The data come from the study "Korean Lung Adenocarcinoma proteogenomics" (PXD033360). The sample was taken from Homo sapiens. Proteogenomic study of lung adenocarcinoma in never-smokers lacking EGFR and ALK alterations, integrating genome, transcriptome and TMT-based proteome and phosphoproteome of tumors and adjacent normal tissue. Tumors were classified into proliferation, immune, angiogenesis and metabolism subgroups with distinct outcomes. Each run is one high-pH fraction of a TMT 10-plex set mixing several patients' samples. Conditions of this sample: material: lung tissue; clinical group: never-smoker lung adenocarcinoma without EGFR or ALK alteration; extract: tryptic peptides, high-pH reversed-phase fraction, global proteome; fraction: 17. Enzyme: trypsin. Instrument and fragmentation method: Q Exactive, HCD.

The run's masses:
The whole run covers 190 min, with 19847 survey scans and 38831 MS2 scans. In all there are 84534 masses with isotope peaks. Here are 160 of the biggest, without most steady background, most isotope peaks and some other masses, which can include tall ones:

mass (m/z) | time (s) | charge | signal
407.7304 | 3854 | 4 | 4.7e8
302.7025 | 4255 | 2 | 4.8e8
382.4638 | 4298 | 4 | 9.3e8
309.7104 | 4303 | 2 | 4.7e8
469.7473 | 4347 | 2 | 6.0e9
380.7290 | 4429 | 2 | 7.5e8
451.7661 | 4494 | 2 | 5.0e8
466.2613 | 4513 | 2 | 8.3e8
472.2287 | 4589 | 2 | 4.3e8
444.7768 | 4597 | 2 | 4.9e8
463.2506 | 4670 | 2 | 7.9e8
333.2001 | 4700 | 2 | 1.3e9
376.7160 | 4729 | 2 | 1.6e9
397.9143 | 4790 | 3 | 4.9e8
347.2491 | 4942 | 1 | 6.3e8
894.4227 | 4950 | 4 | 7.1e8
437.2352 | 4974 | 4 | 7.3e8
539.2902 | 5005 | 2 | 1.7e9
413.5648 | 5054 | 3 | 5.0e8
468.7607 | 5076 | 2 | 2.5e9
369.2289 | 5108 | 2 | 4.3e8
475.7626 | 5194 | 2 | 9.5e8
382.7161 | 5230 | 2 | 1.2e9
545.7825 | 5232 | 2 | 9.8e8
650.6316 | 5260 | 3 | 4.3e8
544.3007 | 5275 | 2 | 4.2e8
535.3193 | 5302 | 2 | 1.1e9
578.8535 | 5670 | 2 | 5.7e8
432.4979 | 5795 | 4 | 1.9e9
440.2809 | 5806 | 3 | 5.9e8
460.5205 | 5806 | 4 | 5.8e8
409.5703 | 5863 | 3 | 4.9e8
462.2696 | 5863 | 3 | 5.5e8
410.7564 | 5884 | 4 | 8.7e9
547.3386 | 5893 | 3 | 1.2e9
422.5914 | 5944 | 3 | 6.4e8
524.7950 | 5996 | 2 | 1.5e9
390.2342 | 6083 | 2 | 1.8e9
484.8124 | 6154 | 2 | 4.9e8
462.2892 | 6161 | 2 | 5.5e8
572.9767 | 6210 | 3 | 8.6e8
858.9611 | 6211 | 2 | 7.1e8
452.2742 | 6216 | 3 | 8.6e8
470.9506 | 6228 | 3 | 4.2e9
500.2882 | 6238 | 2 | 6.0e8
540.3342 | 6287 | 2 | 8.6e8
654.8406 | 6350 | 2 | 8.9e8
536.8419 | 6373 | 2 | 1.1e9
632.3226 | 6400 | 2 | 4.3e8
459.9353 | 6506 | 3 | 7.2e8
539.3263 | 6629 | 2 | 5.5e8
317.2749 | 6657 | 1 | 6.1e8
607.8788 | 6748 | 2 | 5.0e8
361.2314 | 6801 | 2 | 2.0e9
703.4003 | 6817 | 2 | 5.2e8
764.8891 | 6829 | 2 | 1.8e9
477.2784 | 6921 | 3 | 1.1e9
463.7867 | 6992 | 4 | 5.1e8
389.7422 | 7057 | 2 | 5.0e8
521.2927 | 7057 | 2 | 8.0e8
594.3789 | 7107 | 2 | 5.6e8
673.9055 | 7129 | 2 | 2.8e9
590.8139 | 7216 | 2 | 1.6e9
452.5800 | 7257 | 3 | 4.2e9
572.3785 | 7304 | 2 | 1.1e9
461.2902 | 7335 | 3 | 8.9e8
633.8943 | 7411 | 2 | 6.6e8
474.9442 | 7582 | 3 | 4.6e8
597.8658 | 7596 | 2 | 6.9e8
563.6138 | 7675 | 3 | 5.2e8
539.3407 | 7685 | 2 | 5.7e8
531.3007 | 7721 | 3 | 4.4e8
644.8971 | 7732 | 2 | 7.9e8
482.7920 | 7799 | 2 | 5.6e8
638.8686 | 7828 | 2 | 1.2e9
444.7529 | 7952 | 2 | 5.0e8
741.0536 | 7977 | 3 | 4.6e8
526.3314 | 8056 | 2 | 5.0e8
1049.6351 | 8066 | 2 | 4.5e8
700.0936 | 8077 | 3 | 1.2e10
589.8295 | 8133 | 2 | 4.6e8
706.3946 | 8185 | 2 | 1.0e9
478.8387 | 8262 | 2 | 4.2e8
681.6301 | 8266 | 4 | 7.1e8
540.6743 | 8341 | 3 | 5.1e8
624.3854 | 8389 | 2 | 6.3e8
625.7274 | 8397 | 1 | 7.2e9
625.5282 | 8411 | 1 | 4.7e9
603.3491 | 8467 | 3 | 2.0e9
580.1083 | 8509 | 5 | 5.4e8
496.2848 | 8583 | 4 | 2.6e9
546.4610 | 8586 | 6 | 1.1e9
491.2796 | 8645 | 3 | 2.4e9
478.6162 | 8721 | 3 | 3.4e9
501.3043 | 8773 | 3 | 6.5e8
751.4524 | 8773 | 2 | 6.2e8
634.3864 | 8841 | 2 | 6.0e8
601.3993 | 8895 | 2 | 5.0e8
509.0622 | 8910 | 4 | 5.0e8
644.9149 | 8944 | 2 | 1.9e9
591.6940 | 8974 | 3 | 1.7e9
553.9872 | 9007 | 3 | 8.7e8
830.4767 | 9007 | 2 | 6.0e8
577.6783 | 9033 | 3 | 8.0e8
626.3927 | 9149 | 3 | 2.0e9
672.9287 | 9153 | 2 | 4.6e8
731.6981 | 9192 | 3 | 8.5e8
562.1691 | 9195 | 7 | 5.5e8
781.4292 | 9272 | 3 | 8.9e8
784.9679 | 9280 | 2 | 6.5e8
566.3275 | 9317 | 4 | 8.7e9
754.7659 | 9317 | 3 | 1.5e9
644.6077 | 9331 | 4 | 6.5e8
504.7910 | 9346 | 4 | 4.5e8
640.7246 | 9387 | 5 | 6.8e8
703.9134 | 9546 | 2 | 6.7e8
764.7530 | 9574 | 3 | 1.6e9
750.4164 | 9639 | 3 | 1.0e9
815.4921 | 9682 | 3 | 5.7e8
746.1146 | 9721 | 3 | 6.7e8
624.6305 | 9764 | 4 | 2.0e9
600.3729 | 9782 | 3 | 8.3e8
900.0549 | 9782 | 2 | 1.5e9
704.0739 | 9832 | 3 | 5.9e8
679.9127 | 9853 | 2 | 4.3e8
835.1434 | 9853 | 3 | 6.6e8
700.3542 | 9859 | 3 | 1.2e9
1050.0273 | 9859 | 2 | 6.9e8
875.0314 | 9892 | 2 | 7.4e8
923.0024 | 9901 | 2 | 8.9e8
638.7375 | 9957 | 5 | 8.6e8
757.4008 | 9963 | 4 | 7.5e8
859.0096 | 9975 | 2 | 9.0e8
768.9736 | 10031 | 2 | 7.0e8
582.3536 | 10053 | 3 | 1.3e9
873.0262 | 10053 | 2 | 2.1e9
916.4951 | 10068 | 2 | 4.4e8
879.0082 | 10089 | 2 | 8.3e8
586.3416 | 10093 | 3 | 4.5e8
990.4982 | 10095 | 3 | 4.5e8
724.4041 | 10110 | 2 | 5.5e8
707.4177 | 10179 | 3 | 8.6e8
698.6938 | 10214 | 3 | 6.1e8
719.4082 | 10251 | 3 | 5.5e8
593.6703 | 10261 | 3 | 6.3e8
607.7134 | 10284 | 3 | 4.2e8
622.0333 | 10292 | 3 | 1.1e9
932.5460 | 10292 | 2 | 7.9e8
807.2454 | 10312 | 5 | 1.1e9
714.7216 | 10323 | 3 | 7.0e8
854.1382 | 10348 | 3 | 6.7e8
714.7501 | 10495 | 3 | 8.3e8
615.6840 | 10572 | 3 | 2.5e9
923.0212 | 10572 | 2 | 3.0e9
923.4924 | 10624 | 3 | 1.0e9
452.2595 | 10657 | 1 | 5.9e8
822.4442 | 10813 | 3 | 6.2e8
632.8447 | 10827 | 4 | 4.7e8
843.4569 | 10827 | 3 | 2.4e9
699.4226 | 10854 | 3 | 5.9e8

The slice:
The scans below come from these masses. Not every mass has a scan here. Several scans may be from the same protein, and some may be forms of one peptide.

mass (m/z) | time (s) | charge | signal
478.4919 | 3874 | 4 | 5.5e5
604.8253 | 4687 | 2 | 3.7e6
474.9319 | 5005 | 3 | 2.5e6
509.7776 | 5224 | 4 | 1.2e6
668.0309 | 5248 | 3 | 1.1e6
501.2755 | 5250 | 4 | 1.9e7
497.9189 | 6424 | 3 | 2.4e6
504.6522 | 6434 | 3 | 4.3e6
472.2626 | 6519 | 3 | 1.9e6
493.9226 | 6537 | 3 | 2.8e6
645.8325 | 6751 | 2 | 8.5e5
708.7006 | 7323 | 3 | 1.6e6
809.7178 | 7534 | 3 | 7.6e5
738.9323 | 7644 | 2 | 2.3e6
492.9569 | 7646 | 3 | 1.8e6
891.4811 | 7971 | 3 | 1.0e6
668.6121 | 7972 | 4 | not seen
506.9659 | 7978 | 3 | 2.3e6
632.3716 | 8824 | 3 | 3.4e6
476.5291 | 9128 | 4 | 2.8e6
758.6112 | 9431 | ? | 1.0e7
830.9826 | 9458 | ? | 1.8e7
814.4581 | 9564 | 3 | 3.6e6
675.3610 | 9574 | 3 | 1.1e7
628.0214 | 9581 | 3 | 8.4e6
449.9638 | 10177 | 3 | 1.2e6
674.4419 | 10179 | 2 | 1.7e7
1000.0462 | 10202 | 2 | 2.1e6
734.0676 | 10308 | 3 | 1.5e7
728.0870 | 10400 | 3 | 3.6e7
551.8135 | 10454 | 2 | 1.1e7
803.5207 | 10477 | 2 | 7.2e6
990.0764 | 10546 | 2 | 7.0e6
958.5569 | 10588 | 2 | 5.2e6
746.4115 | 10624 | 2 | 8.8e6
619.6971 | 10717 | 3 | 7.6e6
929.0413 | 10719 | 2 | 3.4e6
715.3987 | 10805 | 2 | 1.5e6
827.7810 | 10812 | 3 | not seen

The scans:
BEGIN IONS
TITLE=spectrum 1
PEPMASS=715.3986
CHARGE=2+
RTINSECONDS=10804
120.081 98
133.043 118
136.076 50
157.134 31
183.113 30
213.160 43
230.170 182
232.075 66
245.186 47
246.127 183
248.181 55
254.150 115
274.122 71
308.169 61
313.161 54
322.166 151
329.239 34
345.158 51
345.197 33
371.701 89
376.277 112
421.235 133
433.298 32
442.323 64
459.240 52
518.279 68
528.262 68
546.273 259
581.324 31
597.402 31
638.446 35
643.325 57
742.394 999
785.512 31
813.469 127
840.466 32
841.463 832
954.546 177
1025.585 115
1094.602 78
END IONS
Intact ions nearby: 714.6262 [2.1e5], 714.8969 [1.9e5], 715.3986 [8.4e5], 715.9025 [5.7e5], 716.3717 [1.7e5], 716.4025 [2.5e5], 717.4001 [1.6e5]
Top hit: (tmt)-DNSPVVLAC(cam)LI
ID confidence: 0.99
Matched peaks: 245.186 y2, 345.197 b1, 459.240 b2, 546.273 b3, 643.325 b4, 742.394 b5, 841.463 b6, 954.546 b7, 1025.585 b8, 528.262 b3-H2O, 518.279 a3, 813.469 a6, 213.160 internal VL, 232.075 internal AC(cam), 246.127 internal C(cam)L-CO, 274.122 internal C(cam)L, 345.158 internal LAC(cam), 133.043 imm(C(cam)), 230.170 intact tag

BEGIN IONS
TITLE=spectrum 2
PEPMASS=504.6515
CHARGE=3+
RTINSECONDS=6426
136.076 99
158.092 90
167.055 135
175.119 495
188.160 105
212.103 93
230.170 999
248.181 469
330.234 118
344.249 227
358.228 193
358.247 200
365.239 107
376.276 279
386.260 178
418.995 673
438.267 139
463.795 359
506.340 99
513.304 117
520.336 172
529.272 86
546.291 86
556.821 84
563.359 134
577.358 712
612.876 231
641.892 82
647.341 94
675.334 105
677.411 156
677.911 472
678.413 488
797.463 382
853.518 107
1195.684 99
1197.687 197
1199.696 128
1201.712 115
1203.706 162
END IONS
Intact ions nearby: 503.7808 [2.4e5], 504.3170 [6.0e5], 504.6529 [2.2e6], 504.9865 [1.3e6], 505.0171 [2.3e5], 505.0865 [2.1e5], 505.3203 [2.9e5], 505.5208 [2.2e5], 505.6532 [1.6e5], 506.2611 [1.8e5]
Top hit: (tmt)-QK(tmt)PNLNAIR
ID confidence: 0.99
Matched peaks: 175.119 y1, 797.463 y7, 358.228 b1, 358.247 b2(2+), 463.795 b4(2+), 520.336 b5(2+), 577.358 b6(2+), 612.876 b7(2+), 158.092 y1-NH3, 330.234 a1, 230.170 intact tag

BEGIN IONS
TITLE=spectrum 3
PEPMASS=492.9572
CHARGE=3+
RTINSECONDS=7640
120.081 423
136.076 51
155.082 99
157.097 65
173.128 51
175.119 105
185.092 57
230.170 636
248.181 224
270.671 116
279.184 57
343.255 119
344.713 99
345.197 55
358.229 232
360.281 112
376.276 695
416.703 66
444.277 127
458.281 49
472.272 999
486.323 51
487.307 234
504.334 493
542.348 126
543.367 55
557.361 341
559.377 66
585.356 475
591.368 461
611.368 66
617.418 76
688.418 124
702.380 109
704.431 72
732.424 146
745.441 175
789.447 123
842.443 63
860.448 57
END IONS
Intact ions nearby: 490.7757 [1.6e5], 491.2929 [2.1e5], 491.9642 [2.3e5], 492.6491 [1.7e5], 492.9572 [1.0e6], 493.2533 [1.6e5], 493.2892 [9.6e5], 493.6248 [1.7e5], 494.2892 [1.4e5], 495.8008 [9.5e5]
Top hit: (tmt)-QNIFGPSQK(tmt)
ID confidence: 0.99
Matched peaks: 376.276 y1, 504.334 y2, 591.368 y3, 688.418 y4, 344.713 y4(2+), 745.441 y5, 358.229 b1, 472.272 b2, 585.356 b3, 732.424 b4, 789.447 b5, 486.323 y2-H2O, 487.307 y2-NH3, 444.277 a2, 557.361 a3, 704.431 a4, 155.082 internal GP, 157.097 internal PS-CO, 185.092 internal PS, 120.081 imm(F), 230.170 intact tag

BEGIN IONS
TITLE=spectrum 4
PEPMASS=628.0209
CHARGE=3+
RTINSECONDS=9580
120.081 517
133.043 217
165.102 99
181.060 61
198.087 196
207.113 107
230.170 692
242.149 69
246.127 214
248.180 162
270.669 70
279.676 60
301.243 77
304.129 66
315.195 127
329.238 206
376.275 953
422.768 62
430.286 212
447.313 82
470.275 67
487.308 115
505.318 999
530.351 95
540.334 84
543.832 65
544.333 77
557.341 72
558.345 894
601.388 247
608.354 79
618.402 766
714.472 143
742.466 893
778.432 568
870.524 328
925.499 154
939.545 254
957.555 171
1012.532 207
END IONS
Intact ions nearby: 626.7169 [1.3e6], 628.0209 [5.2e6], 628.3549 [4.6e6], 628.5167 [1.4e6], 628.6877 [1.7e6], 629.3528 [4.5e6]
Top hit: (tmt)-VTQAIQSFC(cam)LEK(tmt)
ID confidence: 0.99
Matched peaks: 376.275 y1, 505.318 y2, 618.402 y3, 778.432 y4, 925.499 y5, 1012.532 y6, 329.238 b1, 430.286 b2, 558.345 b3, 742.466 b5, 870.524 b6, 957.555 b7, 487.308 y2-H2O, 540.334 b3-H2O, 939.545 b7-H2O, 301.243 a1, 530.351 a3, 714.472 a5, 242.149 internal IQ, 120.081 imm(F), 133.043 imm(C(cam)), 230.170 intact tag

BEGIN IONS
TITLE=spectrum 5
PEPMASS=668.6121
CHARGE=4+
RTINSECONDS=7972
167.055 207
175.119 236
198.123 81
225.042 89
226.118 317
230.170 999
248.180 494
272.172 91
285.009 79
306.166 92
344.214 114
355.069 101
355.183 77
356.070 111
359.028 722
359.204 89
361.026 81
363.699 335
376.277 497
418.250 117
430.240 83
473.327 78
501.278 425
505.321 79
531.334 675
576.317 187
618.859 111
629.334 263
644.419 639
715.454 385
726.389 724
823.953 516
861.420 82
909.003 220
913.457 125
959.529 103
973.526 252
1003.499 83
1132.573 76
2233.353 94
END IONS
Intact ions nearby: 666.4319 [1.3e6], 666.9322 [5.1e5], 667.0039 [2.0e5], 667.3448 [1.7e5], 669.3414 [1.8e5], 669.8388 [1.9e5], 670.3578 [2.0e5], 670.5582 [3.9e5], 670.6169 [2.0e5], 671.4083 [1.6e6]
Top hit: (tmt)-TSLIAASGK(tmt)EDDLGEPQAASPR
ID confidence: 0.99
Matched peaks: 175.119 y1, 272.172 y2, 359.204 y3, 430.240 y4, 501.278 y5, 629.334 y6, 726.389 y7, 363.699 y7(2+), 418.250 b2, 531.334 b3, 644.419 b4, 715.454 b5, 823.953 b12(2+), 909.003 b14(2+), 973.526 b15(2+), 306.166 y6-H2O(2+), 355.183 y7-NH3(2+), 198.123 internal PQ-CO, 226.118 internal PQ, 230.170 intact tag

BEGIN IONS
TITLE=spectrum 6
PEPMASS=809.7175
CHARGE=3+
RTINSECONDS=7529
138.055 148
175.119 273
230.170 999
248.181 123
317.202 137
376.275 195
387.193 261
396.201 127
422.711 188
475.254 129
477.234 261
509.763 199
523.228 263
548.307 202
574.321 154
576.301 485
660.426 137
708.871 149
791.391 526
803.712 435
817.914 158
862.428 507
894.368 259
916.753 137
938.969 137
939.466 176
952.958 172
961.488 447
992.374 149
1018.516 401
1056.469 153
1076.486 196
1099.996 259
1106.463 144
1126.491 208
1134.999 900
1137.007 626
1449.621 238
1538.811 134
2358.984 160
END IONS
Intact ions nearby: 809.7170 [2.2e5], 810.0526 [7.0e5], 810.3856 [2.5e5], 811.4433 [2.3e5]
Top hit: (tmt)-SC(cam)VQSAVGMLRDQNESC(cam)TR
ID confidence: 0.99
Matched peaks: 175.119 y1, 523.228 y4, 894.368 y7, 317.202 b1, 477.234 b2, 576.301 b3, 791.391 b5, 862.428 b6, 961.488 b7, 1018.516 b8, 952.958 b15(2+), 1076.486 b17(2+), 992.374 y8-NH3, 1449.621 y12-NH3, 548.307 a3, 803.712 prec-H2O(3+), 230.170 intact tag

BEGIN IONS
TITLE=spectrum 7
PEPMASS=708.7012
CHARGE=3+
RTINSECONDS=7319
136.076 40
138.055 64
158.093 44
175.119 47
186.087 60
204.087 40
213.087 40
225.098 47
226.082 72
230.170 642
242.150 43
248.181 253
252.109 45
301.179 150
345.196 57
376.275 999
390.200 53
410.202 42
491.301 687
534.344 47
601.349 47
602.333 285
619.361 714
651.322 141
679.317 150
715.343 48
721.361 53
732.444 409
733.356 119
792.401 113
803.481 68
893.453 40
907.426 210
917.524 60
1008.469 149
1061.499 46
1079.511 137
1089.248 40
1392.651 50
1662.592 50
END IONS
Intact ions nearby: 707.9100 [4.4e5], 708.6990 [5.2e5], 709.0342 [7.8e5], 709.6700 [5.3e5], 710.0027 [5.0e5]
Top hit: ADLQNHLDTAQNALQDK(tmt)
ID confidence: 0.99
Matched peaks: 376.275 y1, 491.301 y2, 619.361 y3, 732.444 y4, 803.481 y5, 917.524 y6, 679.317 b6, 792.401 b7, 907.426 b8, 1008.469 b9, 1079.511 b10, 1392.651 b13, 601.349 y3-H2O, 602.333 y3-NH3, 301.179 y3-H2O(2+), 410.202 b4-H2O, 1061.499 b10-H2O, 651.322 a6, 158.093 internal NA-CO, 186.087 internal NA, 242.150 internal LQ, 252.109 internal NH, 230.170 intact tag

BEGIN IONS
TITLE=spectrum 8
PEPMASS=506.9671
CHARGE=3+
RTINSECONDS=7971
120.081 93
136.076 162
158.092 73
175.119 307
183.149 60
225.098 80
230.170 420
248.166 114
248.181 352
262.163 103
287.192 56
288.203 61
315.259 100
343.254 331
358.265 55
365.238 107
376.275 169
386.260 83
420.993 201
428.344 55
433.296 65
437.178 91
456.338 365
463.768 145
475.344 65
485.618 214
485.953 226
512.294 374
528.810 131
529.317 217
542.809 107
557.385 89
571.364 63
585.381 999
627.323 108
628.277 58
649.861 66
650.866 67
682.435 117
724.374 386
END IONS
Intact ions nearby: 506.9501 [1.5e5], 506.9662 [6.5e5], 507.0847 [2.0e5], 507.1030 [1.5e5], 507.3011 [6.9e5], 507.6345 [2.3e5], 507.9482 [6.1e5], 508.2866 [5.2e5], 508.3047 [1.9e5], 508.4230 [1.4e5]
Top hit: (tmt)-LIEPIPDSHIR
ID confidence: 0.99
Matched peaks: 175.119 y1, 288.203 y2, 512.294 y4, 627.323 y5, 724.374 y6, 343.254 b1, 456.338 b2, 585.381 b3, 682.435 b4, 158.092 y1-NH3, 315.259 a1, 428.344 a2, 557.385 a3, 225.098 internal SH, 437.178 internal PDSH, 230.170 intact tag

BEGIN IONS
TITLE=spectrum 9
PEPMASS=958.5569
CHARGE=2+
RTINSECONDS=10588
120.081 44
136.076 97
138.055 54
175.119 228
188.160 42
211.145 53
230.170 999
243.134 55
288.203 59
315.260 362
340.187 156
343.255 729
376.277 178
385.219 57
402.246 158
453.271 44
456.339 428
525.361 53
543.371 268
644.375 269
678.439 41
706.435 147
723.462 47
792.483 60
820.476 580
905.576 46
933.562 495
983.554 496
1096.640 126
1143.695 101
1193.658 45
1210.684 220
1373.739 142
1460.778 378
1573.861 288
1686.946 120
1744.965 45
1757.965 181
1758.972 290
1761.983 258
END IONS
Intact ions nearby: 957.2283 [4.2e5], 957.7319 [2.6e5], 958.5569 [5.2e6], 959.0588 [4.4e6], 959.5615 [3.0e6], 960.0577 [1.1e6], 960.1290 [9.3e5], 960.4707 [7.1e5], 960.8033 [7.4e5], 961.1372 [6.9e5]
Top hit: (tmt)-LLSYNLPLELENLR
ID confidence: 0.99
Matched peaks: 175.119 y1, 288.203 y2, 402.246 y3, 644.375 y5, 983.554 y8, 1096.640 y9, 1210.684 y10, 1373.739 y11, 1460.778 y12, 1573.861 y13, 343.255 b1, 456.339 b2, 543.371 b3, 706.435 b4, 820.476 b5, 933.562 b6, 1143.695 b8, 385.219 y3-NH3, 1193.658 y10-NH3, 525.361 b3-H2O, 315.260 a1, 678.439 a4, 792.483 a5, 211.145 internal LP, 243.134 internal LE, 340.187 internal PLE, 453.271 internal LPLE, 136.076 imm(Y), 230.170 intact tag

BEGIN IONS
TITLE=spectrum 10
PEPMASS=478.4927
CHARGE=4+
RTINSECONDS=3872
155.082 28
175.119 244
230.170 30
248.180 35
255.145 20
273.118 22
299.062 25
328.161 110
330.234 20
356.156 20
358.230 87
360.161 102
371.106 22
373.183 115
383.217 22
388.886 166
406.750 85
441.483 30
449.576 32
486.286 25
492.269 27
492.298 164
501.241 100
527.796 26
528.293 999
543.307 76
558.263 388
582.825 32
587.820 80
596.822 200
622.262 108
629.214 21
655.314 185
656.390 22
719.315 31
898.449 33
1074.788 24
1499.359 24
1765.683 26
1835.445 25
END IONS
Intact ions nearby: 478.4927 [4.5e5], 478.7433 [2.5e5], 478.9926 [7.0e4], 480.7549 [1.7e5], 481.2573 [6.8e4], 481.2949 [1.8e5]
Top hit: (tmt)-QQGLRQDHPGQM(ox)DR
ID confidence: 0.99
Matched peaks: 175.119 y1, 622.262 y5, 719.315 y6, 360.161 y6(2+), 358.230 b1, 486.286 b2, 543.307 b3, 656.390 b4, 406.750 b5(2+), 528.293 b7(2+), 596.822 b8(2+), 449.576 b10(3+), 273.118 y2-NH3, 373.183 y3-CH4SO, 501.241 y4-CH4SO, 558.263 y5-CH4SO, 655.314 y6-CH4SO, 328.161 y6-CH4SO(2+), 587.820 b8-H2O(2+), 330.234 a1, 155.082 internal PG, 230.170 intact tag

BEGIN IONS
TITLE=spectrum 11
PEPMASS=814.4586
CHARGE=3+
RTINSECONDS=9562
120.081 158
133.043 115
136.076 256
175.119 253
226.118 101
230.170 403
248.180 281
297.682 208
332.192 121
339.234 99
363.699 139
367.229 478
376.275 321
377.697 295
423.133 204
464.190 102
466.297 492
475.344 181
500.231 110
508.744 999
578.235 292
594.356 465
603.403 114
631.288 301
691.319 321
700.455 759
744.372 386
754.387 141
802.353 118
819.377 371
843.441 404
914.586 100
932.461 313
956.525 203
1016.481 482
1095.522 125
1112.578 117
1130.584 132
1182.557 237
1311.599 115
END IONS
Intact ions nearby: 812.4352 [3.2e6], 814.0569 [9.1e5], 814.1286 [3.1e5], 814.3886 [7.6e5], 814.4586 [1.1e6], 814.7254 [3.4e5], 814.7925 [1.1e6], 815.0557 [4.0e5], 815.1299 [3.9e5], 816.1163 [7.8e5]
Top hit: (tmt)-DNGDLVLSSPSNVTLPQVK(tmt)
ID confidence: 0.99
Matched peaks: 376.275 y1, 475.344 y2, 603.403 y3, 700.455 y4, 914.586 y6, 631.288 b4, 744.372 b5, 843.441 b6, 956.525 b7, 1130.584 b9, 1112.578 b9-H2O, 230.170 intact tag
Likely co-fragmented peptide: (tmt)-HVQC(cam)FDLESYLQLNC(cam)ER [z=3] - 175.119 y1, 464.190 y3, 466.297 b2, 578.235 y4, 594.356 b3, 691.319 y5, 754.387 b4, 819.377 y6, 932.461 y7, 1016.481 b6, 1095.522 y8, 1182.557 y9, 1311.599 y10

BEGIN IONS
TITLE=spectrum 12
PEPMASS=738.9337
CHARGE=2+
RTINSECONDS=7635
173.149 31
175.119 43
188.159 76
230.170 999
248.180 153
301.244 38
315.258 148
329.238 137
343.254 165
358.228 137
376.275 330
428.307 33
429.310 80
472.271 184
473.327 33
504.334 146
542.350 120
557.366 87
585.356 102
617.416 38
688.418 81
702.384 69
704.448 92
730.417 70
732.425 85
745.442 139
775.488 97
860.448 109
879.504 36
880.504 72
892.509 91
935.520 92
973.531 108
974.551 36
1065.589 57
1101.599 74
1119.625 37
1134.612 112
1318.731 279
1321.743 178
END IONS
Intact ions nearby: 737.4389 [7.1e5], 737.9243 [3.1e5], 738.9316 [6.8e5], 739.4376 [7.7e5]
Same neutral mass as scan 3, in a different charge state and at about the same time. Shared peaks include that scan's b1, b2, b3, b4, y1, y2, y4 and y5.
Top hit: (tmt)-QNIFGPSQK(tmt)
ID confidence: 0.99
Matched peaks: 376.275 y1, 504.334 y2, 688.418 y4, 745.442 y5, 892.509 y6, 358.228 b1, 472.271 b2, 585.356 b3, 732.425 b4, 973.531 b7, 557.366 a3, 730.417 prec-NH3(2+), 230.170 intact tag

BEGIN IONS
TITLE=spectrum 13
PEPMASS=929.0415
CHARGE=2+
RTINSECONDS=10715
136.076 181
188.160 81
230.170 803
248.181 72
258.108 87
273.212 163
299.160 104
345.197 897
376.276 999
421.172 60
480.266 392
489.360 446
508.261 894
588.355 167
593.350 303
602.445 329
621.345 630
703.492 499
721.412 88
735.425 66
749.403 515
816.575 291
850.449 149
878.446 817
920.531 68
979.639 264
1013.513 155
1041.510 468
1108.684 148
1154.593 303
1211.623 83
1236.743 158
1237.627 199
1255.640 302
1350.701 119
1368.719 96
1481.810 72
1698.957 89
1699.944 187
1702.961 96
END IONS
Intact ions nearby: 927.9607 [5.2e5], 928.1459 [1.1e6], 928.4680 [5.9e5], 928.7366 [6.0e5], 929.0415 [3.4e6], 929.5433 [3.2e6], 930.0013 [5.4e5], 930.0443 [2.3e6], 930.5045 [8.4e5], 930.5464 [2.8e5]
Top hit: (tmt)-DYIQEYLTLLK(tmt)
ID confidence: 0.99
Matched peaks: 376.276 y1, 489.360 y2, 602.445 y3, 703.492 y4, 816.575 y5, 979.639 y6, 1108.684 y7, 1236.743 y8, 345.197 b1, 508.261 b2, 621.345 b3, 749.403 b4, 878.446 b5, 1041.510 b6, 1154.593 b7, 1255.640 b8, 1368.719 b9, 1481.810 b10, 1237.627 b8-H2O, 480.266 a2, 593.350 a3, 721.412 a4, 850.449 a5, 1013.513 a6, 920.531 prec-NH3(2+), 258.108 internal QE, 421.172 internal QEY, 136.076 imm(Y), 230.170 intact tag

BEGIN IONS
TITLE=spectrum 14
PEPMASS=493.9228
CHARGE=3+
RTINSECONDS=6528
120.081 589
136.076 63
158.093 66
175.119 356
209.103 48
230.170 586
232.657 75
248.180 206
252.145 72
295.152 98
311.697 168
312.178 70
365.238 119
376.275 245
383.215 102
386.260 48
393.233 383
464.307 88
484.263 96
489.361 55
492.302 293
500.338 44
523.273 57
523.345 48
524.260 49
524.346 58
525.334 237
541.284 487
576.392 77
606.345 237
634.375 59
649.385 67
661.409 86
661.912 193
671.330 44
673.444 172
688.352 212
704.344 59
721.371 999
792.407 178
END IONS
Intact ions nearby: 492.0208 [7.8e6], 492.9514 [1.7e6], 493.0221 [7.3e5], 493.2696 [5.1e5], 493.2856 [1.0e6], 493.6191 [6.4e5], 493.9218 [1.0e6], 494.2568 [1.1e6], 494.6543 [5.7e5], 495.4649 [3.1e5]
Top hit: (tmt)-YVNDAFGTAHR
ID confidence: 0.99
Matched peaks: 175.119 y1, 312.178 y2, 383.215 y3, 484.263 y4, 541.284 y5, 688.352 y6, 393.233 b1, 492.302 b2, 606.345 b3, 721.371 b4, 792.407 b5, 158.093 y1-NH3, 295.152 y2-NH3, 523.273 y5-H2O, 524.260 y5-NH3, 671.330 y6-NH3, 704.344 b4-NH3, 365.238 a1, 464.307 a2, 209.103 internal AH, 120.081 imm(F), 136.076 imm(Y), 230.170 intact tag

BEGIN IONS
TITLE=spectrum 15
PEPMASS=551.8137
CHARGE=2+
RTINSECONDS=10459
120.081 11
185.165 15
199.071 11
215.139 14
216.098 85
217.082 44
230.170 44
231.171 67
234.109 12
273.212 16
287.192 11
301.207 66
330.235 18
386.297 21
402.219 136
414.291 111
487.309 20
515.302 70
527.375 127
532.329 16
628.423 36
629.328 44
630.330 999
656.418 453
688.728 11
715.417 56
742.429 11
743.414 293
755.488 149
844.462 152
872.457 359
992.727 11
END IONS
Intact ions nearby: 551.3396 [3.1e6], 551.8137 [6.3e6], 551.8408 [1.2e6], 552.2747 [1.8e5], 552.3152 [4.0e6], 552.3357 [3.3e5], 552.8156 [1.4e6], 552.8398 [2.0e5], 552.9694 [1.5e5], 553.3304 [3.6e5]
Top hit: (tmt)-GDLDLELV
ID confidence: 0.99
Matched peaks: 231.171 y2, 287.192 b1, 402.219 b2, 515.302 b3, 630.330 b4, 743.414 b5, 872.457 b6, 487.309 a3, 715.417 a5, 844.462 a6, 230.170 intact tag

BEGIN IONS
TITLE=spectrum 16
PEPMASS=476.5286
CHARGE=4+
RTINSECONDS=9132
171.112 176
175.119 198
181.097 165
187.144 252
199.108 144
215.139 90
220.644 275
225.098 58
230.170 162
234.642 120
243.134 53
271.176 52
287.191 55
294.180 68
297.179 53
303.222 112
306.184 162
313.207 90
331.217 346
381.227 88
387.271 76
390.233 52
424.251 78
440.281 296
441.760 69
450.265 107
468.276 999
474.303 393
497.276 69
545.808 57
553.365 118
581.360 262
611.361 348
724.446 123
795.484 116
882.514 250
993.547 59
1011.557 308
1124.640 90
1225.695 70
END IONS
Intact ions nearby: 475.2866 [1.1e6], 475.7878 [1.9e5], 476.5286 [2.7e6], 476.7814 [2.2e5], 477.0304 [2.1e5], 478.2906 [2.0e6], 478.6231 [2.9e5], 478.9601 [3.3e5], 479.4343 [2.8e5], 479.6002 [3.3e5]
Top hit: (tmt)-THLPTIESAIHSVLR
ID confidence: 0.99
Matched peaks: 175.119 y1, 387.271 y3, 474.303 y4, 611.361 y5, 306.184 y5(2+), 724.446 y6, 795.484 y7, 882.514 y8, 441.760 y8(2+), 1011.557 y9, 1124.640 y10, 1225.695 y11, 331.217 b1, 468.276 b2, 234.642 b2(2+), 581.360 b3, 390.233 b5(2+), 271.176 y2-NH3, 297.179 y5-H2O(2+), 993.547 y9-H2O, 497.276 y9-H2O(2+), 450.265 b2-H2O, 381.227 b5-H2O(2+), 545.808 b8-H2O(2+), 303.222 a1, 440.281 a2, 553.365 a3, 171.112 internal PT-CO, 181.097 internal PT-H2O, 187.144 internal TI-CO, 199.108 internal PT, 215.139 internal TI, 225.098 internal HS, 243.134 internal IE, 230.170 intact tag

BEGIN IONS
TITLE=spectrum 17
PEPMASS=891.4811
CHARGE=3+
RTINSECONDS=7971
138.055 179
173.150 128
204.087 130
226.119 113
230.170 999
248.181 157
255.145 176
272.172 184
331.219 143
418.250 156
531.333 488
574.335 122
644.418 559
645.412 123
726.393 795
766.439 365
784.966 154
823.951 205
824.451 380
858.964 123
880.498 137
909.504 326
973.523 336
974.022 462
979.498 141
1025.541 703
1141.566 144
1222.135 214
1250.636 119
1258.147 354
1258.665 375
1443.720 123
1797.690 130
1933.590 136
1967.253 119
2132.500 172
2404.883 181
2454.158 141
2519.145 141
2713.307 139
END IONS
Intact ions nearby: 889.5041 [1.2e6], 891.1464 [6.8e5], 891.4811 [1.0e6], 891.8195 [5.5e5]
Top hit: (tmt)-TSLIAASGK(tmt)EDDLGEPQAASPR selected as M+1
ID confidence: 0.90
Matched peaks: 272.172 y2, 726.393 y7, 1025.541 y10, 331.219 b1, 418.250 b2, 531.333 b3, 644.418 b4, 766.439 b11(2+), 823.951 b12(2+), 880.498 b13(2+), 973.523 b15(2+), 255.145 y2-NH3, 226.119 internal PQ, 230.170 intact tag, 824.451 b12(2+) M+1, 974.022 b15(2+) M+1

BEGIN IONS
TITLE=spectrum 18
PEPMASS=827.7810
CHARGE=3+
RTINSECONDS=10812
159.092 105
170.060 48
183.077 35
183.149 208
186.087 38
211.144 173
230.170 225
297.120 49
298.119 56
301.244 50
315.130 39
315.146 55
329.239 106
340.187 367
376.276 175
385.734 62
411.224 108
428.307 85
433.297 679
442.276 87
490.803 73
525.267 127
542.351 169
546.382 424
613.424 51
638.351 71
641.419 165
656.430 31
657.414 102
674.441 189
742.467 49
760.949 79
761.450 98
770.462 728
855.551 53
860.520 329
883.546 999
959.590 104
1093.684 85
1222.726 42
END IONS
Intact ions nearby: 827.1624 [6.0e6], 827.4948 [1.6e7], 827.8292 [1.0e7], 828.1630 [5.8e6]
Top hit: (tmt)-M(ox)SIMSYNGGAVMAMK(tmt)GK(tmt) selected as M+2
ID confidence: 0.25
Close rivals: (tmt)-MSIM(ox)SYNGGAVMAMK(tmt)GK(tmt) selected as M+2 0.20; (tmt)-MSIMSYNGGAVM(ox)AMK(tmt)GK(tmt) selected as M+2 0.05
Matched peaks (best match): 376.276 y1, 433.297 y2, 1222.726 y7, 761.450 y11(2+), 230.170 intact tag

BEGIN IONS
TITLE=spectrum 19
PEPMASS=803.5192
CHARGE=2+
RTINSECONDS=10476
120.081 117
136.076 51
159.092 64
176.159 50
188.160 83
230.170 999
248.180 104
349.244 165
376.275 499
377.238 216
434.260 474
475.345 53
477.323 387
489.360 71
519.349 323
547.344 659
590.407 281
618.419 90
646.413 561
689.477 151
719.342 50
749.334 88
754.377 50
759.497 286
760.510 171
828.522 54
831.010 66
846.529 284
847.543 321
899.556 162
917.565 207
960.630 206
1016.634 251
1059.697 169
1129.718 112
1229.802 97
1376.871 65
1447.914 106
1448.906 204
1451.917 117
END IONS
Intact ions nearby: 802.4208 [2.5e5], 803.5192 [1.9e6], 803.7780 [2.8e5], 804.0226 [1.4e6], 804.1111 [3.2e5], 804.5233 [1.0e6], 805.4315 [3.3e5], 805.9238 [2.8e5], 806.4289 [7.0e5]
Top hit: (tmt)-FGIVLSAVITK(tmt)
ID confidence: 0.99
Matched peaks: 376.275 y1, 477.323 y2, 590.407 y3, 689.477 y4, 760.510 y5, 847.543 y6, 960.630 y7, 1059.697 y8, 1229.802 y10, 377.238 b1, 434.260 b2, 547.344 b3, 646.413 b4, 759.497 b5, 846.529 b6, 917.565 b7, 1016.634 b8, 1129.718 b9, 828.522 b6-H2O, 899.556 b7-H2O, 349.244 a1, 519.349 a3, 618.419 a4, 120.081 imm(F), 230.170 intact tag

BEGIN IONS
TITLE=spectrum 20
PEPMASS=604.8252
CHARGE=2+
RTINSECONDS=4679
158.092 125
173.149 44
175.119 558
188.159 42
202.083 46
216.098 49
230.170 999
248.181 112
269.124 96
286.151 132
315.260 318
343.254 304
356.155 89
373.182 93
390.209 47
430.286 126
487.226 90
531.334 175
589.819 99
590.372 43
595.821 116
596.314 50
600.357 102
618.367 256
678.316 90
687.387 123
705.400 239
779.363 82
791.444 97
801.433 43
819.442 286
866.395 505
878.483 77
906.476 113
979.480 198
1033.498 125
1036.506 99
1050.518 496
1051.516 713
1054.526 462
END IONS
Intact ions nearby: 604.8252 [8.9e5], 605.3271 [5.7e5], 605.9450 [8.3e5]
Top hit: (tmt)-LSTSSNSQR
ID confidence: 0.99
Matched peaks: 175.119 y1, 390.209 y3, 678.316 y6, 779.363 y7, 866.395 y8, 343.254 b1, 430.286 b2, 531.334 b3, 618.367 b4, 705.400 b5, 819.442 b6, 906.476 b7, 158.092 y1-NH3, 286.151 y2-NH3, 373.182 y3-NH3, 487.226 y4-NH3, 600.357 b4-H2O, 687.387 b5-H2O, 801.433 b6-H2O, 315.260 a1, 590.372 a4, 791.444 a6, 878.483 a7, 595.821 prec-H2O(2+), 596.314 prec-NH3(2+), 202.083 internal SN, 216.098 internal SQ, 230.170 intact tag

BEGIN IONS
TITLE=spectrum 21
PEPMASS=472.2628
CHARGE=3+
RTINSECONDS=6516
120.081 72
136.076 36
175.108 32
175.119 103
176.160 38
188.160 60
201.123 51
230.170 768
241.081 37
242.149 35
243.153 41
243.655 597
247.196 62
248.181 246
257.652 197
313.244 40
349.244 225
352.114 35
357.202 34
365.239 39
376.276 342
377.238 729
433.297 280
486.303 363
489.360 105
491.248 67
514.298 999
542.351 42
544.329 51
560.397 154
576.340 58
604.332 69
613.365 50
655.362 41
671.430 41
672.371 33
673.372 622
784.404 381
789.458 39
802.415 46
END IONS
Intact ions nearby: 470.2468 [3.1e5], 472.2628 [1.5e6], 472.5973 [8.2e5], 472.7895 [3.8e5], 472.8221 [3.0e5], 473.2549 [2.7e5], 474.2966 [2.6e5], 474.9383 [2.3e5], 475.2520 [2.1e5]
Top hit: (tmt)-FHVEEE(-h2o)GK(tmt)
ID confidence: 0.60
Close rivals: (tmt)-FHVEE(-h2o)EGK(tmt) 0.30
Matched peaks (best match): 376.276 y1, 433.297 y2, 544.329 y3, 673.372 y4, 802.415 y5, 377.238 b1, 514.298 b2, 257.652 b2(2+), 613.365 b3, 655.362 y4-H2O, 784.404 y5-H2O, 349.244 a1, 486.303 a2, 241.081 internal EE(-h2o), 120.081 imm(F), 230.170 intact tag

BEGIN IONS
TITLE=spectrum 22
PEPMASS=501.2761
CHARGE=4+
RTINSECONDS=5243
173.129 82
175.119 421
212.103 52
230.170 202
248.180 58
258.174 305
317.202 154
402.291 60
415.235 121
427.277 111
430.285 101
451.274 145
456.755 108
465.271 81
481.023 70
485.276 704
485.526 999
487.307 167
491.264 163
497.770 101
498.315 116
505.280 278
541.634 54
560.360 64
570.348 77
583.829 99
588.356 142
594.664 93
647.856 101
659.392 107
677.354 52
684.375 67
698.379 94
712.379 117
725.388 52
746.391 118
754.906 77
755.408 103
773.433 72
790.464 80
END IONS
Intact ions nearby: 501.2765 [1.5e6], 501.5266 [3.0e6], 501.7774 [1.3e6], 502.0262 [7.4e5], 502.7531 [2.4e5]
Top hit: (tmt)-SIGTANRPM(ox)GAGEALRR
ID confidence: 0.99
Matched peaks: 175.119 y1, 258.174 y4(2+), 415.235 y8(2+), 317.202 b1, 430.285 b2, 487.307 b3, 588.356 b4, 659.392 b5, 773.433 b6, 465.271 b7(2+), 427.277 y3-NH3, 498.315 y4-NH3, 684.375 y6-NH3, 755.408 y7-NH3, 570.348 b4-H2O, 456.755 b7-NH3(2+), 505.280 b8-NH3(2+), 402.291 a2, 560.360 a4, 485.276 prec-CH4SO(4+), 230.170 intact tag, 485.526 prec-CH4SO(4+) M+1

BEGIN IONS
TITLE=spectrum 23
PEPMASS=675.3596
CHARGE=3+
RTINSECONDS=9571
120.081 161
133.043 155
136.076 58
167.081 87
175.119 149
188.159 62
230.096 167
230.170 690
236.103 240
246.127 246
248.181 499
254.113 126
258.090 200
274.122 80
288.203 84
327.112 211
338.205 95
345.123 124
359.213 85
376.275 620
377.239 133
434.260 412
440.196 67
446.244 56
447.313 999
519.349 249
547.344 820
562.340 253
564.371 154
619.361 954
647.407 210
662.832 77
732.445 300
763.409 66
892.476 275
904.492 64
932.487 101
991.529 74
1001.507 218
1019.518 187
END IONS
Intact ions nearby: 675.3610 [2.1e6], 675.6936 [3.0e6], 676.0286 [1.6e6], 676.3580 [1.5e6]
Top hit: (tmt)-FGIQPC(cam)SIC(cam)LGDAK(tmt)
ID confidence: 0.99
Matched peaks: 376.275 y1, 447.313 y2, 562.340 y3, 619.361 y4, 732.445 y5, 892.476 y6, 377.239 b1, 434.260 b2, 547.344 b3, 932.487 b6, 1019.518 b7, 1001.507 b7-H2O, 519.349 a3, 904.492 a6, 991.529 a7, 230.096 internal PC(cam)-CO, 246.127 internal IC(cam)-CO, 258.090 internal PC(cam), 274.122 internal IC(cam), 327.112 internal PC(cam)S-H2O, 345.123 internal PC(cam)S, 120.081 imm(F), 133.043 imm(C(cam)), 230.170 intact tag

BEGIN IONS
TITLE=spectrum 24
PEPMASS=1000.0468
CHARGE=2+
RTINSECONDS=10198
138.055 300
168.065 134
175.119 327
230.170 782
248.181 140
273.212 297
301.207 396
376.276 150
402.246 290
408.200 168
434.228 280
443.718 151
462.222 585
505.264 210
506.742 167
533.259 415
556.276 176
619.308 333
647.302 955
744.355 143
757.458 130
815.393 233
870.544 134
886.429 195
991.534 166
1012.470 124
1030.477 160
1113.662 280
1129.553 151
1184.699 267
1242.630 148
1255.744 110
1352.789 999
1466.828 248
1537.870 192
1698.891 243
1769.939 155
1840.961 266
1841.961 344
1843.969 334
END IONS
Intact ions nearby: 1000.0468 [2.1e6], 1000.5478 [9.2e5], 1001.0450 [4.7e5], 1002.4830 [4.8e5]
Top hit: unknown

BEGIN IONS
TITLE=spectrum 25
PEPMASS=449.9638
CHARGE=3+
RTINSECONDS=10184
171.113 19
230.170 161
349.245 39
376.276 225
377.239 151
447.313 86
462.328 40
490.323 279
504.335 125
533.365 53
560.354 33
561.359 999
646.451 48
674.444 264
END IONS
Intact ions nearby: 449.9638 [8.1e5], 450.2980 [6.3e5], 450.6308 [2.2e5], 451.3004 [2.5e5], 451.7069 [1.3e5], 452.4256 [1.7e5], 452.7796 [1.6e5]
Top hit: (tmt)-FLAILGGAK(tmt)
ID confidence: 0.99
Matched peaks: 376.276 y1, 447.313 y2, 504.335 y3, 377.239 b1, 490.323 b2, 561.359 b3, 674.444 b4, 349.245 a1, 462.328 a2, 533.365 a3, 646.451 a4, 171.113 internal LG, 230.170 intact tag

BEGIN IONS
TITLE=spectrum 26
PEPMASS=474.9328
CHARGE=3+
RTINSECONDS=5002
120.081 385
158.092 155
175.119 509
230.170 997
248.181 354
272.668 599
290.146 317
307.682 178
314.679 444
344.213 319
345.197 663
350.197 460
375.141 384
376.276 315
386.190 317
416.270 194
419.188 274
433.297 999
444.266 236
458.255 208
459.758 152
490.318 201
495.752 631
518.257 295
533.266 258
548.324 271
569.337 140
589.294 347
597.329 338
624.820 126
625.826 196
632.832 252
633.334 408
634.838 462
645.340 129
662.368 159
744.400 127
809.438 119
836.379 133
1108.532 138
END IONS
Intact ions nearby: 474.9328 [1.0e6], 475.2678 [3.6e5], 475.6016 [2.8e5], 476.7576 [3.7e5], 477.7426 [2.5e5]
Top hit: (tmt)-NNRFNDGK(tmt)
ID confidence: 0.99
Matched peaks: 376.276 y1, 433.297 y2, 548.324 y3, 662.368 y4, 809.438 y5, 344.213 b1, 458.255 b2, 307.682 b3(2+), 495.752 b6(2+), 416.270 y2-NH3, 645.340 y4-NH3, 597.329 b3-NH3, 744.400 b4-NH3, 120.081 imm(F), 230.170 intact tag

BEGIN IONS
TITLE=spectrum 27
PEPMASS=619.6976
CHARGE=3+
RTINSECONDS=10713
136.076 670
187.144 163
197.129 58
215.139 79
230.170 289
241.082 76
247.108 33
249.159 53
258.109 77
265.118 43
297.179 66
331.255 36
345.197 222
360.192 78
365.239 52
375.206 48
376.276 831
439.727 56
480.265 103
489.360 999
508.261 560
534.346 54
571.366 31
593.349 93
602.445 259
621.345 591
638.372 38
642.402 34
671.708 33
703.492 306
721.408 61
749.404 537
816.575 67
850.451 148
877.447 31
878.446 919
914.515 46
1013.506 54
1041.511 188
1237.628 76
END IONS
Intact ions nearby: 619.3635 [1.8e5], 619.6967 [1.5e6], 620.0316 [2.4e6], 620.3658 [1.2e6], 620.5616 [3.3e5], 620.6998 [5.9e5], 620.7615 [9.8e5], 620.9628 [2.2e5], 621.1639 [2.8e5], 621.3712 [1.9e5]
The same neutral mass as scan 13, in a different charge state and at about the same time. The peaks in common include scan 13's b4, b5, b6, y1, y2, y3, y4 and y5.
Top hit: (tmt)-DYIQEYLTLLK(tmt)
ID confidence: 0.99
Matched peaks: 376.276 y1, 489.360 y2, 602.445 y3, 703.492 y4, 816.575 y5, 345.197 b1, 508.261 b2, 621.345 b3, 749.404 b4, 878.446 b5, 1041.511 b6, 1237.628 b8-H2O, 480.265 a2, 593.349 a3, 721.408 a4, 850.451 a5, 187.144 internal LT-CO, 197.129 internal LT-H2O, 215.139 internal LT, 258.109 internal QE, 136.076 imm(Y), 230.170 intact tag

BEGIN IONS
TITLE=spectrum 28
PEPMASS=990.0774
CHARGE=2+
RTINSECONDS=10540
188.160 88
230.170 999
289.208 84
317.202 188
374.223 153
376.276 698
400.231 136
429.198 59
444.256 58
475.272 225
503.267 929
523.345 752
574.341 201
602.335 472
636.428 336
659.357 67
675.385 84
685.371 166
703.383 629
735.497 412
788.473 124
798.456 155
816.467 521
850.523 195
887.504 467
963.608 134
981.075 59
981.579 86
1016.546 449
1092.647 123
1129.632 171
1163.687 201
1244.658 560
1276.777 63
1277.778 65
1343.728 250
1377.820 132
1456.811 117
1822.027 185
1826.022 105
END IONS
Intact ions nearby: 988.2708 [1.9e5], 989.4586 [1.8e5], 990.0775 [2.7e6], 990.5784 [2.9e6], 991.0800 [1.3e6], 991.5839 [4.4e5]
Top hit: (tmt)-SGEVTLAEIDVIFK(tmt)
ID confidence: 0.99
Matched peaks: 376.276 y1, 523.345 y2, 636.428 y3, 735.497 y4, 850.523 y5, 963.608 y6, 1092.647 y7, 1163.687 y8, 1276.777 y9, 1377.820 y10, 317.202 b1, 374.223 b2, 503.267 b3, 602.335 b4, 703.383 b5, 816.467 b6, 887.504 b7, 1016.546 b8, 1129.632 b9, 1244.658 b10, 1343.728 b11, 1456.811 b12, 685.371 b5-H2O, 798.456 b6-H2O, 289.208 a1, 475.272 a3, 574.341 a4, 675.385 a5, 788.473 a6, 981.075 prec-H2O(2+), 429.198 internal AEID, 230.170 intact tag, 981.579 prec-H2O(2+) M+1, 1277.778 y9 M+1

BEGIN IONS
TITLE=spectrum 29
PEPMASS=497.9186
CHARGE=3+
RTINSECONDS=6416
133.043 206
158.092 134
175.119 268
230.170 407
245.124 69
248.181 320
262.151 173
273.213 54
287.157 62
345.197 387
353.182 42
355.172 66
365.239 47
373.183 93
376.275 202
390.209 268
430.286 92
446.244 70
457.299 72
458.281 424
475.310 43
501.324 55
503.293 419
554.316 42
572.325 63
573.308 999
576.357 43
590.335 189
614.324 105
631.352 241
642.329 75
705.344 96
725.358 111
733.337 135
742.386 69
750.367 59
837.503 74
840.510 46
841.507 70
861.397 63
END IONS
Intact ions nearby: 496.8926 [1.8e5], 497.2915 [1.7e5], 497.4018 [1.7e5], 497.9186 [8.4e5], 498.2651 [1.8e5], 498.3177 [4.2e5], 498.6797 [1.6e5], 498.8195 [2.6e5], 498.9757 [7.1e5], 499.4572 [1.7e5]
Top hit: (tmt)-DLDC(cam)QQLQSR
ID confidence: 0.99
Matched peaks: 175.119 y1, 262.151 y2, 390.209 y3, 503.293 y4, 631.352 y5, 345.197 b1, 458.281 b2, 573.308 b3, 733.337 b4, 861.397 b5, 158.092 y1-NH3, 245.124 y2-NH3, 373.183 y3-NH3, 614.324 y5-NH3, 742.386 y6-NH3, 430.286 a2, 705.344 a4, 133.043 imm(C(cam)), 230.170 intact tag

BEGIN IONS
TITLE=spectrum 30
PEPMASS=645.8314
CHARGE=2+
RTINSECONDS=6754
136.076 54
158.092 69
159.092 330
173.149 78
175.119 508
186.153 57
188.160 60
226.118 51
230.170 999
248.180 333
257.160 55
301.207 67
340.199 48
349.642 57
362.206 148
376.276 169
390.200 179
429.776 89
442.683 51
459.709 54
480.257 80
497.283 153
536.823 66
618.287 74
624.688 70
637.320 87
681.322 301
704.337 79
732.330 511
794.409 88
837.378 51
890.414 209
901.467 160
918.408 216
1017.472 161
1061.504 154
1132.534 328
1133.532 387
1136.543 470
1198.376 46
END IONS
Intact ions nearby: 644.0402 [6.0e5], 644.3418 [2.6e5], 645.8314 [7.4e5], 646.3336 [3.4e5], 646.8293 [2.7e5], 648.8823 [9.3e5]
Top hit: (tmt)-C(cam)NNNWVVR
ID confidence: 0.99
Matched peaks: 175.119 y1, 901.467 y7, 390.200 b1, 618.287 b3, 732.330 b4, 918.408 b5, 1017.472 b6, 158.092 y1-NH3, 257.160 y2-NH3, 362.206 a1, 704.337 a4, 890.414 a5, 637.320 prec-NH3(2+), 159.092 imm(W), 230.170 intact tag

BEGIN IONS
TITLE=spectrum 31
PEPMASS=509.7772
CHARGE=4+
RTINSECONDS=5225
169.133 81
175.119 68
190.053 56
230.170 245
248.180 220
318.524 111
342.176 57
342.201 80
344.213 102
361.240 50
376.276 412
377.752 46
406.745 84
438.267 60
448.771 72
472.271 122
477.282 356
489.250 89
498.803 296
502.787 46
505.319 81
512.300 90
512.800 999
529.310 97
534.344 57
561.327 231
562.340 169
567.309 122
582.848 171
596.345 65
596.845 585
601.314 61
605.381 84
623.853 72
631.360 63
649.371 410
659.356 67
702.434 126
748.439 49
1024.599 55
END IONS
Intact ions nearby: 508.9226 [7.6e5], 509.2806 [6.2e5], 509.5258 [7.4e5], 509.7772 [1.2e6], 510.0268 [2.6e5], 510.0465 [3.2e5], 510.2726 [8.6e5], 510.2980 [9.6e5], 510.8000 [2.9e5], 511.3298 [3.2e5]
Top hit: (tmt)-NQESTLEENRQTK(tmt) selected as M+1
ID confidence: 0.99
Matched peaks: 376.276 y1, 605.381 y3, 438.267 y5(2+), 502.787 y6(2+), 567.309 y7(2+), 623.853 y8(2+), 344.213 b1, 472.271 b2, 601.314 b3, 230.170 intact tag

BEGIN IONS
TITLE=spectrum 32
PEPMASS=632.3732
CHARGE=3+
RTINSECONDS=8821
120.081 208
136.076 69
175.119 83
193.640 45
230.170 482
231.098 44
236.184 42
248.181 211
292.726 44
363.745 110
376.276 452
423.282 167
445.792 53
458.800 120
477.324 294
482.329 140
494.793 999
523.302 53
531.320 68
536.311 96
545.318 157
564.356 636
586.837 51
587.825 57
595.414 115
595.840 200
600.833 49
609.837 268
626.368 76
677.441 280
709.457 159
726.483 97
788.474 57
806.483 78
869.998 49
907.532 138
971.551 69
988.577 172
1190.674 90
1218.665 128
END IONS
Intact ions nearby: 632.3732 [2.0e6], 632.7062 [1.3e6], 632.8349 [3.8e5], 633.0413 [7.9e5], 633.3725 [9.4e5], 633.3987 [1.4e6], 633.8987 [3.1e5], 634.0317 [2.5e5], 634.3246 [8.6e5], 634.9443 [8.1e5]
Top hit: (tmt)-RLLNFDTELSTK(tmt)
ID confidence: 0.99
Matched peaks: 376.276 y1, 477.324 y2, 564.356 y3, 677.441 y4, 806.483 y5, 907.532 y6, 193.640 b1(2+), 726.483 b4, 363.745 b4(2+), 988.577 b6, 494.793 b6(2+), 545.318 b7(2+), 1218.665 b8, 609.837 b8(2+), 788.474 y5-H2O, 482.329 b2-NH3, 595.414 b3-NH3, 709.457 b4-NH3, 971.551 b6-NH3, 536.311 b7-H2O(2+), 600.833 b8-H2O(2+), 1190.674 a8, 626.368 prec-H2O(3+), 231.098 internal TE, 120.081 imm(F), 230.170 intact tag

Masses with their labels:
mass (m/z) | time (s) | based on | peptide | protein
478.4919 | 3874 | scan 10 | (tmt)-QQGLRQDHPGQM(ox)DR | RNF213
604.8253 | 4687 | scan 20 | (tmt)-LSTSSNSQR | RNF213
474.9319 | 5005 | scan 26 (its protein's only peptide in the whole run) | (tmt)-NNRFNDGK(tmt) | RGN (rests on one peptide)
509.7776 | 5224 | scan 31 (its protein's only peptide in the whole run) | (tmt)-NQESTLEENRQTK(tmt) selected as M+1 | GPRIN3 (rests on one peptide)
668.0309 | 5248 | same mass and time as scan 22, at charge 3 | (tmt)-SIGTANRPM(ox)GAGEALRR | ILF3
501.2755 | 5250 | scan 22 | (tmt)-SIGTANRPM(ox)GAGEALRR | ILF3
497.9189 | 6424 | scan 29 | (tmt)-DLDC(cam)QQLQSR | EEA1
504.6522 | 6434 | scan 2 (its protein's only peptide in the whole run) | (tmt)-QK(tmt)PNLNAIR | HDAC7 (rests on one peptide)
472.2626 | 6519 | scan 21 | (tmt)-FHVEEE(-h2o)GK(tmt) (site uncertain) | PGK1 (or a close relative)
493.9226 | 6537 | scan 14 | (tmt)-YVNDAFGTAHR | PGK1 (or a close relative)
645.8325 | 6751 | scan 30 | (tmt)-C(cam)NNNWVVR | MID1
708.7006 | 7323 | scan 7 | ADLQNHLDTAQNALQDK(tmt) | EEA1
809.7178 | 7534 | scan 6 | (tmt)-SC(cam)VQSAVGMLRDQNESC(cam)TR | RNF213
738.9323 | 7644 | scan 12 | (tmt)-QNIFGPSQK(tmt) | RNF213
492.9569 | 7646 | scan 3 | (tmt)-QNIFGPSQK(tmt) | RNF213
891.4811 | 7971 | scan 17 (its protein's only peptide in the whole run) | (tmt)-TSLIAASGK(tmt)EDDLGEPQAASPR selected as M+1 | GPRIN3 (rests on one peptide)
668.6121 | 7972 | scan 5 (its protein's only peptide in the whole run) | (tmt)-TSLIAASGK(tmt)EDDLGEPQAASPR | GPRIN3 (rests on one peptide)
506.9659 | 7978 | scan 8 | (tmt)-LIEPIPDSHIR | MID1
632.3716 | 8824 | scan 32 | (tmt)-RLLNFDTELSTK(tmt) | RNF213
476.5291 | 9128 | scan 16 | (tmt)-THLPTIESAIHSVLR | IKBIP
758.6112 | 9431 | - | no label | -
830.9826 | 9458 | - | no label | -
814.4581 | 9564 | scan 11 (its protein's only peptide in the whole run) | (tmt)-DNGDLVLSSPSNVTLPQVK(tmt) | NR3C1 (rests on one peptide)
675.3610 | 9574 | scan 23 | (tmt)-FGIQPC(cam)SIC(cam)LGDAK(tmt) | RNF213
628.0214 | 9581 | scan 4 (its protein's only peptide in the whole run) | (tmt)-VTQAIQSFC(cam)LEK(tmt) | MRE11 (rests on one peptide)
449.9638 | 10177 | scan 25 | (tmt)-FLAILGGAK(tmt) | PGK1 (or a close relative)
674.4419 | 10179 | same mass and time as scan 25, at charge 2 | (tmt)-FLAILGGAK(tmt) | PGK1 (or a close relative)
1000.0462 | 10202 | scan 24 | no label | -
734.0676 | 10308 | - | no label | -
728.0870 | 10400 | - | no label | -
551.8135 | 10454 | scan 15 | (tmt)-GDLDLELV | ILF3
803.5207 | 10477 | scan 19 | (tmt)-FGIVLSAVITK(tmt) | RNF213
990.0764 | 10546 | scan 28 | (tmt)-SGEVTLAEIDVIFK(tmt) | RNF213
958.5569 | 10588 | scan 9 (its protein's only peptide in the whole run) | (tmt)-LLSYNLPLELENLR | CHKA (rests on one peptide)
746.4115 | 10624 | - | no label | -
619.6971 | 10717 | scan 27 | (tmt)-DYIQEYLTLLK(tmt) | RNF213
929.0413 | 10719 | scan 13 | (tmt)-DYIQEYLTLLK(tmt) | RNF213
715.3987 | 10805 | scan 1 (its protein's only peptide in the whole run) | (tmt)-DNSPVVLAC(cam)LI | Immunoglobulin delta heavy chain (P0DOX3) (or a close relative) (rests on one peptide)
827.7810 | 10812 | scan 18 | (tmt)-M(ox)SIMSYNGGAVMAMK(tmt)GK(tmt) selected as M+2 (only a guess) | PSMB3, if the peptide is right

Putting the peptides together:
- Scans 3, 6, 10, 12, 13, 19, 20, 23, 27, 28 and 32: 9 peptides of E3 ubiquitin-protein ligase RNF213 (RNF213, Q63HN8). These scans cover residues 1025-1035, 1199-1207, 1295-1308, 3020-3028, 3538-3556, 3992-4005, 4148-4158, 4313-4326 and 4660-4671 of its 5207 residues.
- Scans 5, 17 and 31: 2 peptides of G protein-regulated inducer of neurite outgrowth 3 (GPRIN3, Q6ZVF9). These scans cover residues 13-34 and 588-600 of its 776 residues.
- Scans 7 and 29: 2 peptides of Early endosome antigen 1 (EEA1, Q15075). These scans cover residues 343-352 and 663-679 of its 1411 residues.
- Scans 8 and 30: 2 peptides of E3 ubiquitin-protein ligase Midline-1 (MID1, O15344). These scans cover residues 161-171 and 580-587 of its 667 residues.
- Scans 14, 21 and 25: 3 peptides of Phosphoglycerate kinase 1 (PGK1, P00558). These scans cover residues 124-131, 161-171 and 208-216 of its 417 residues. Each could also come from a close relative.
- Scans 15 and 22: 2 peptides of Interleukin enhancer-binding factor 3 (ILF3, Q12906). These scans cover residues 106-113 and 258-274 of its 894 residues.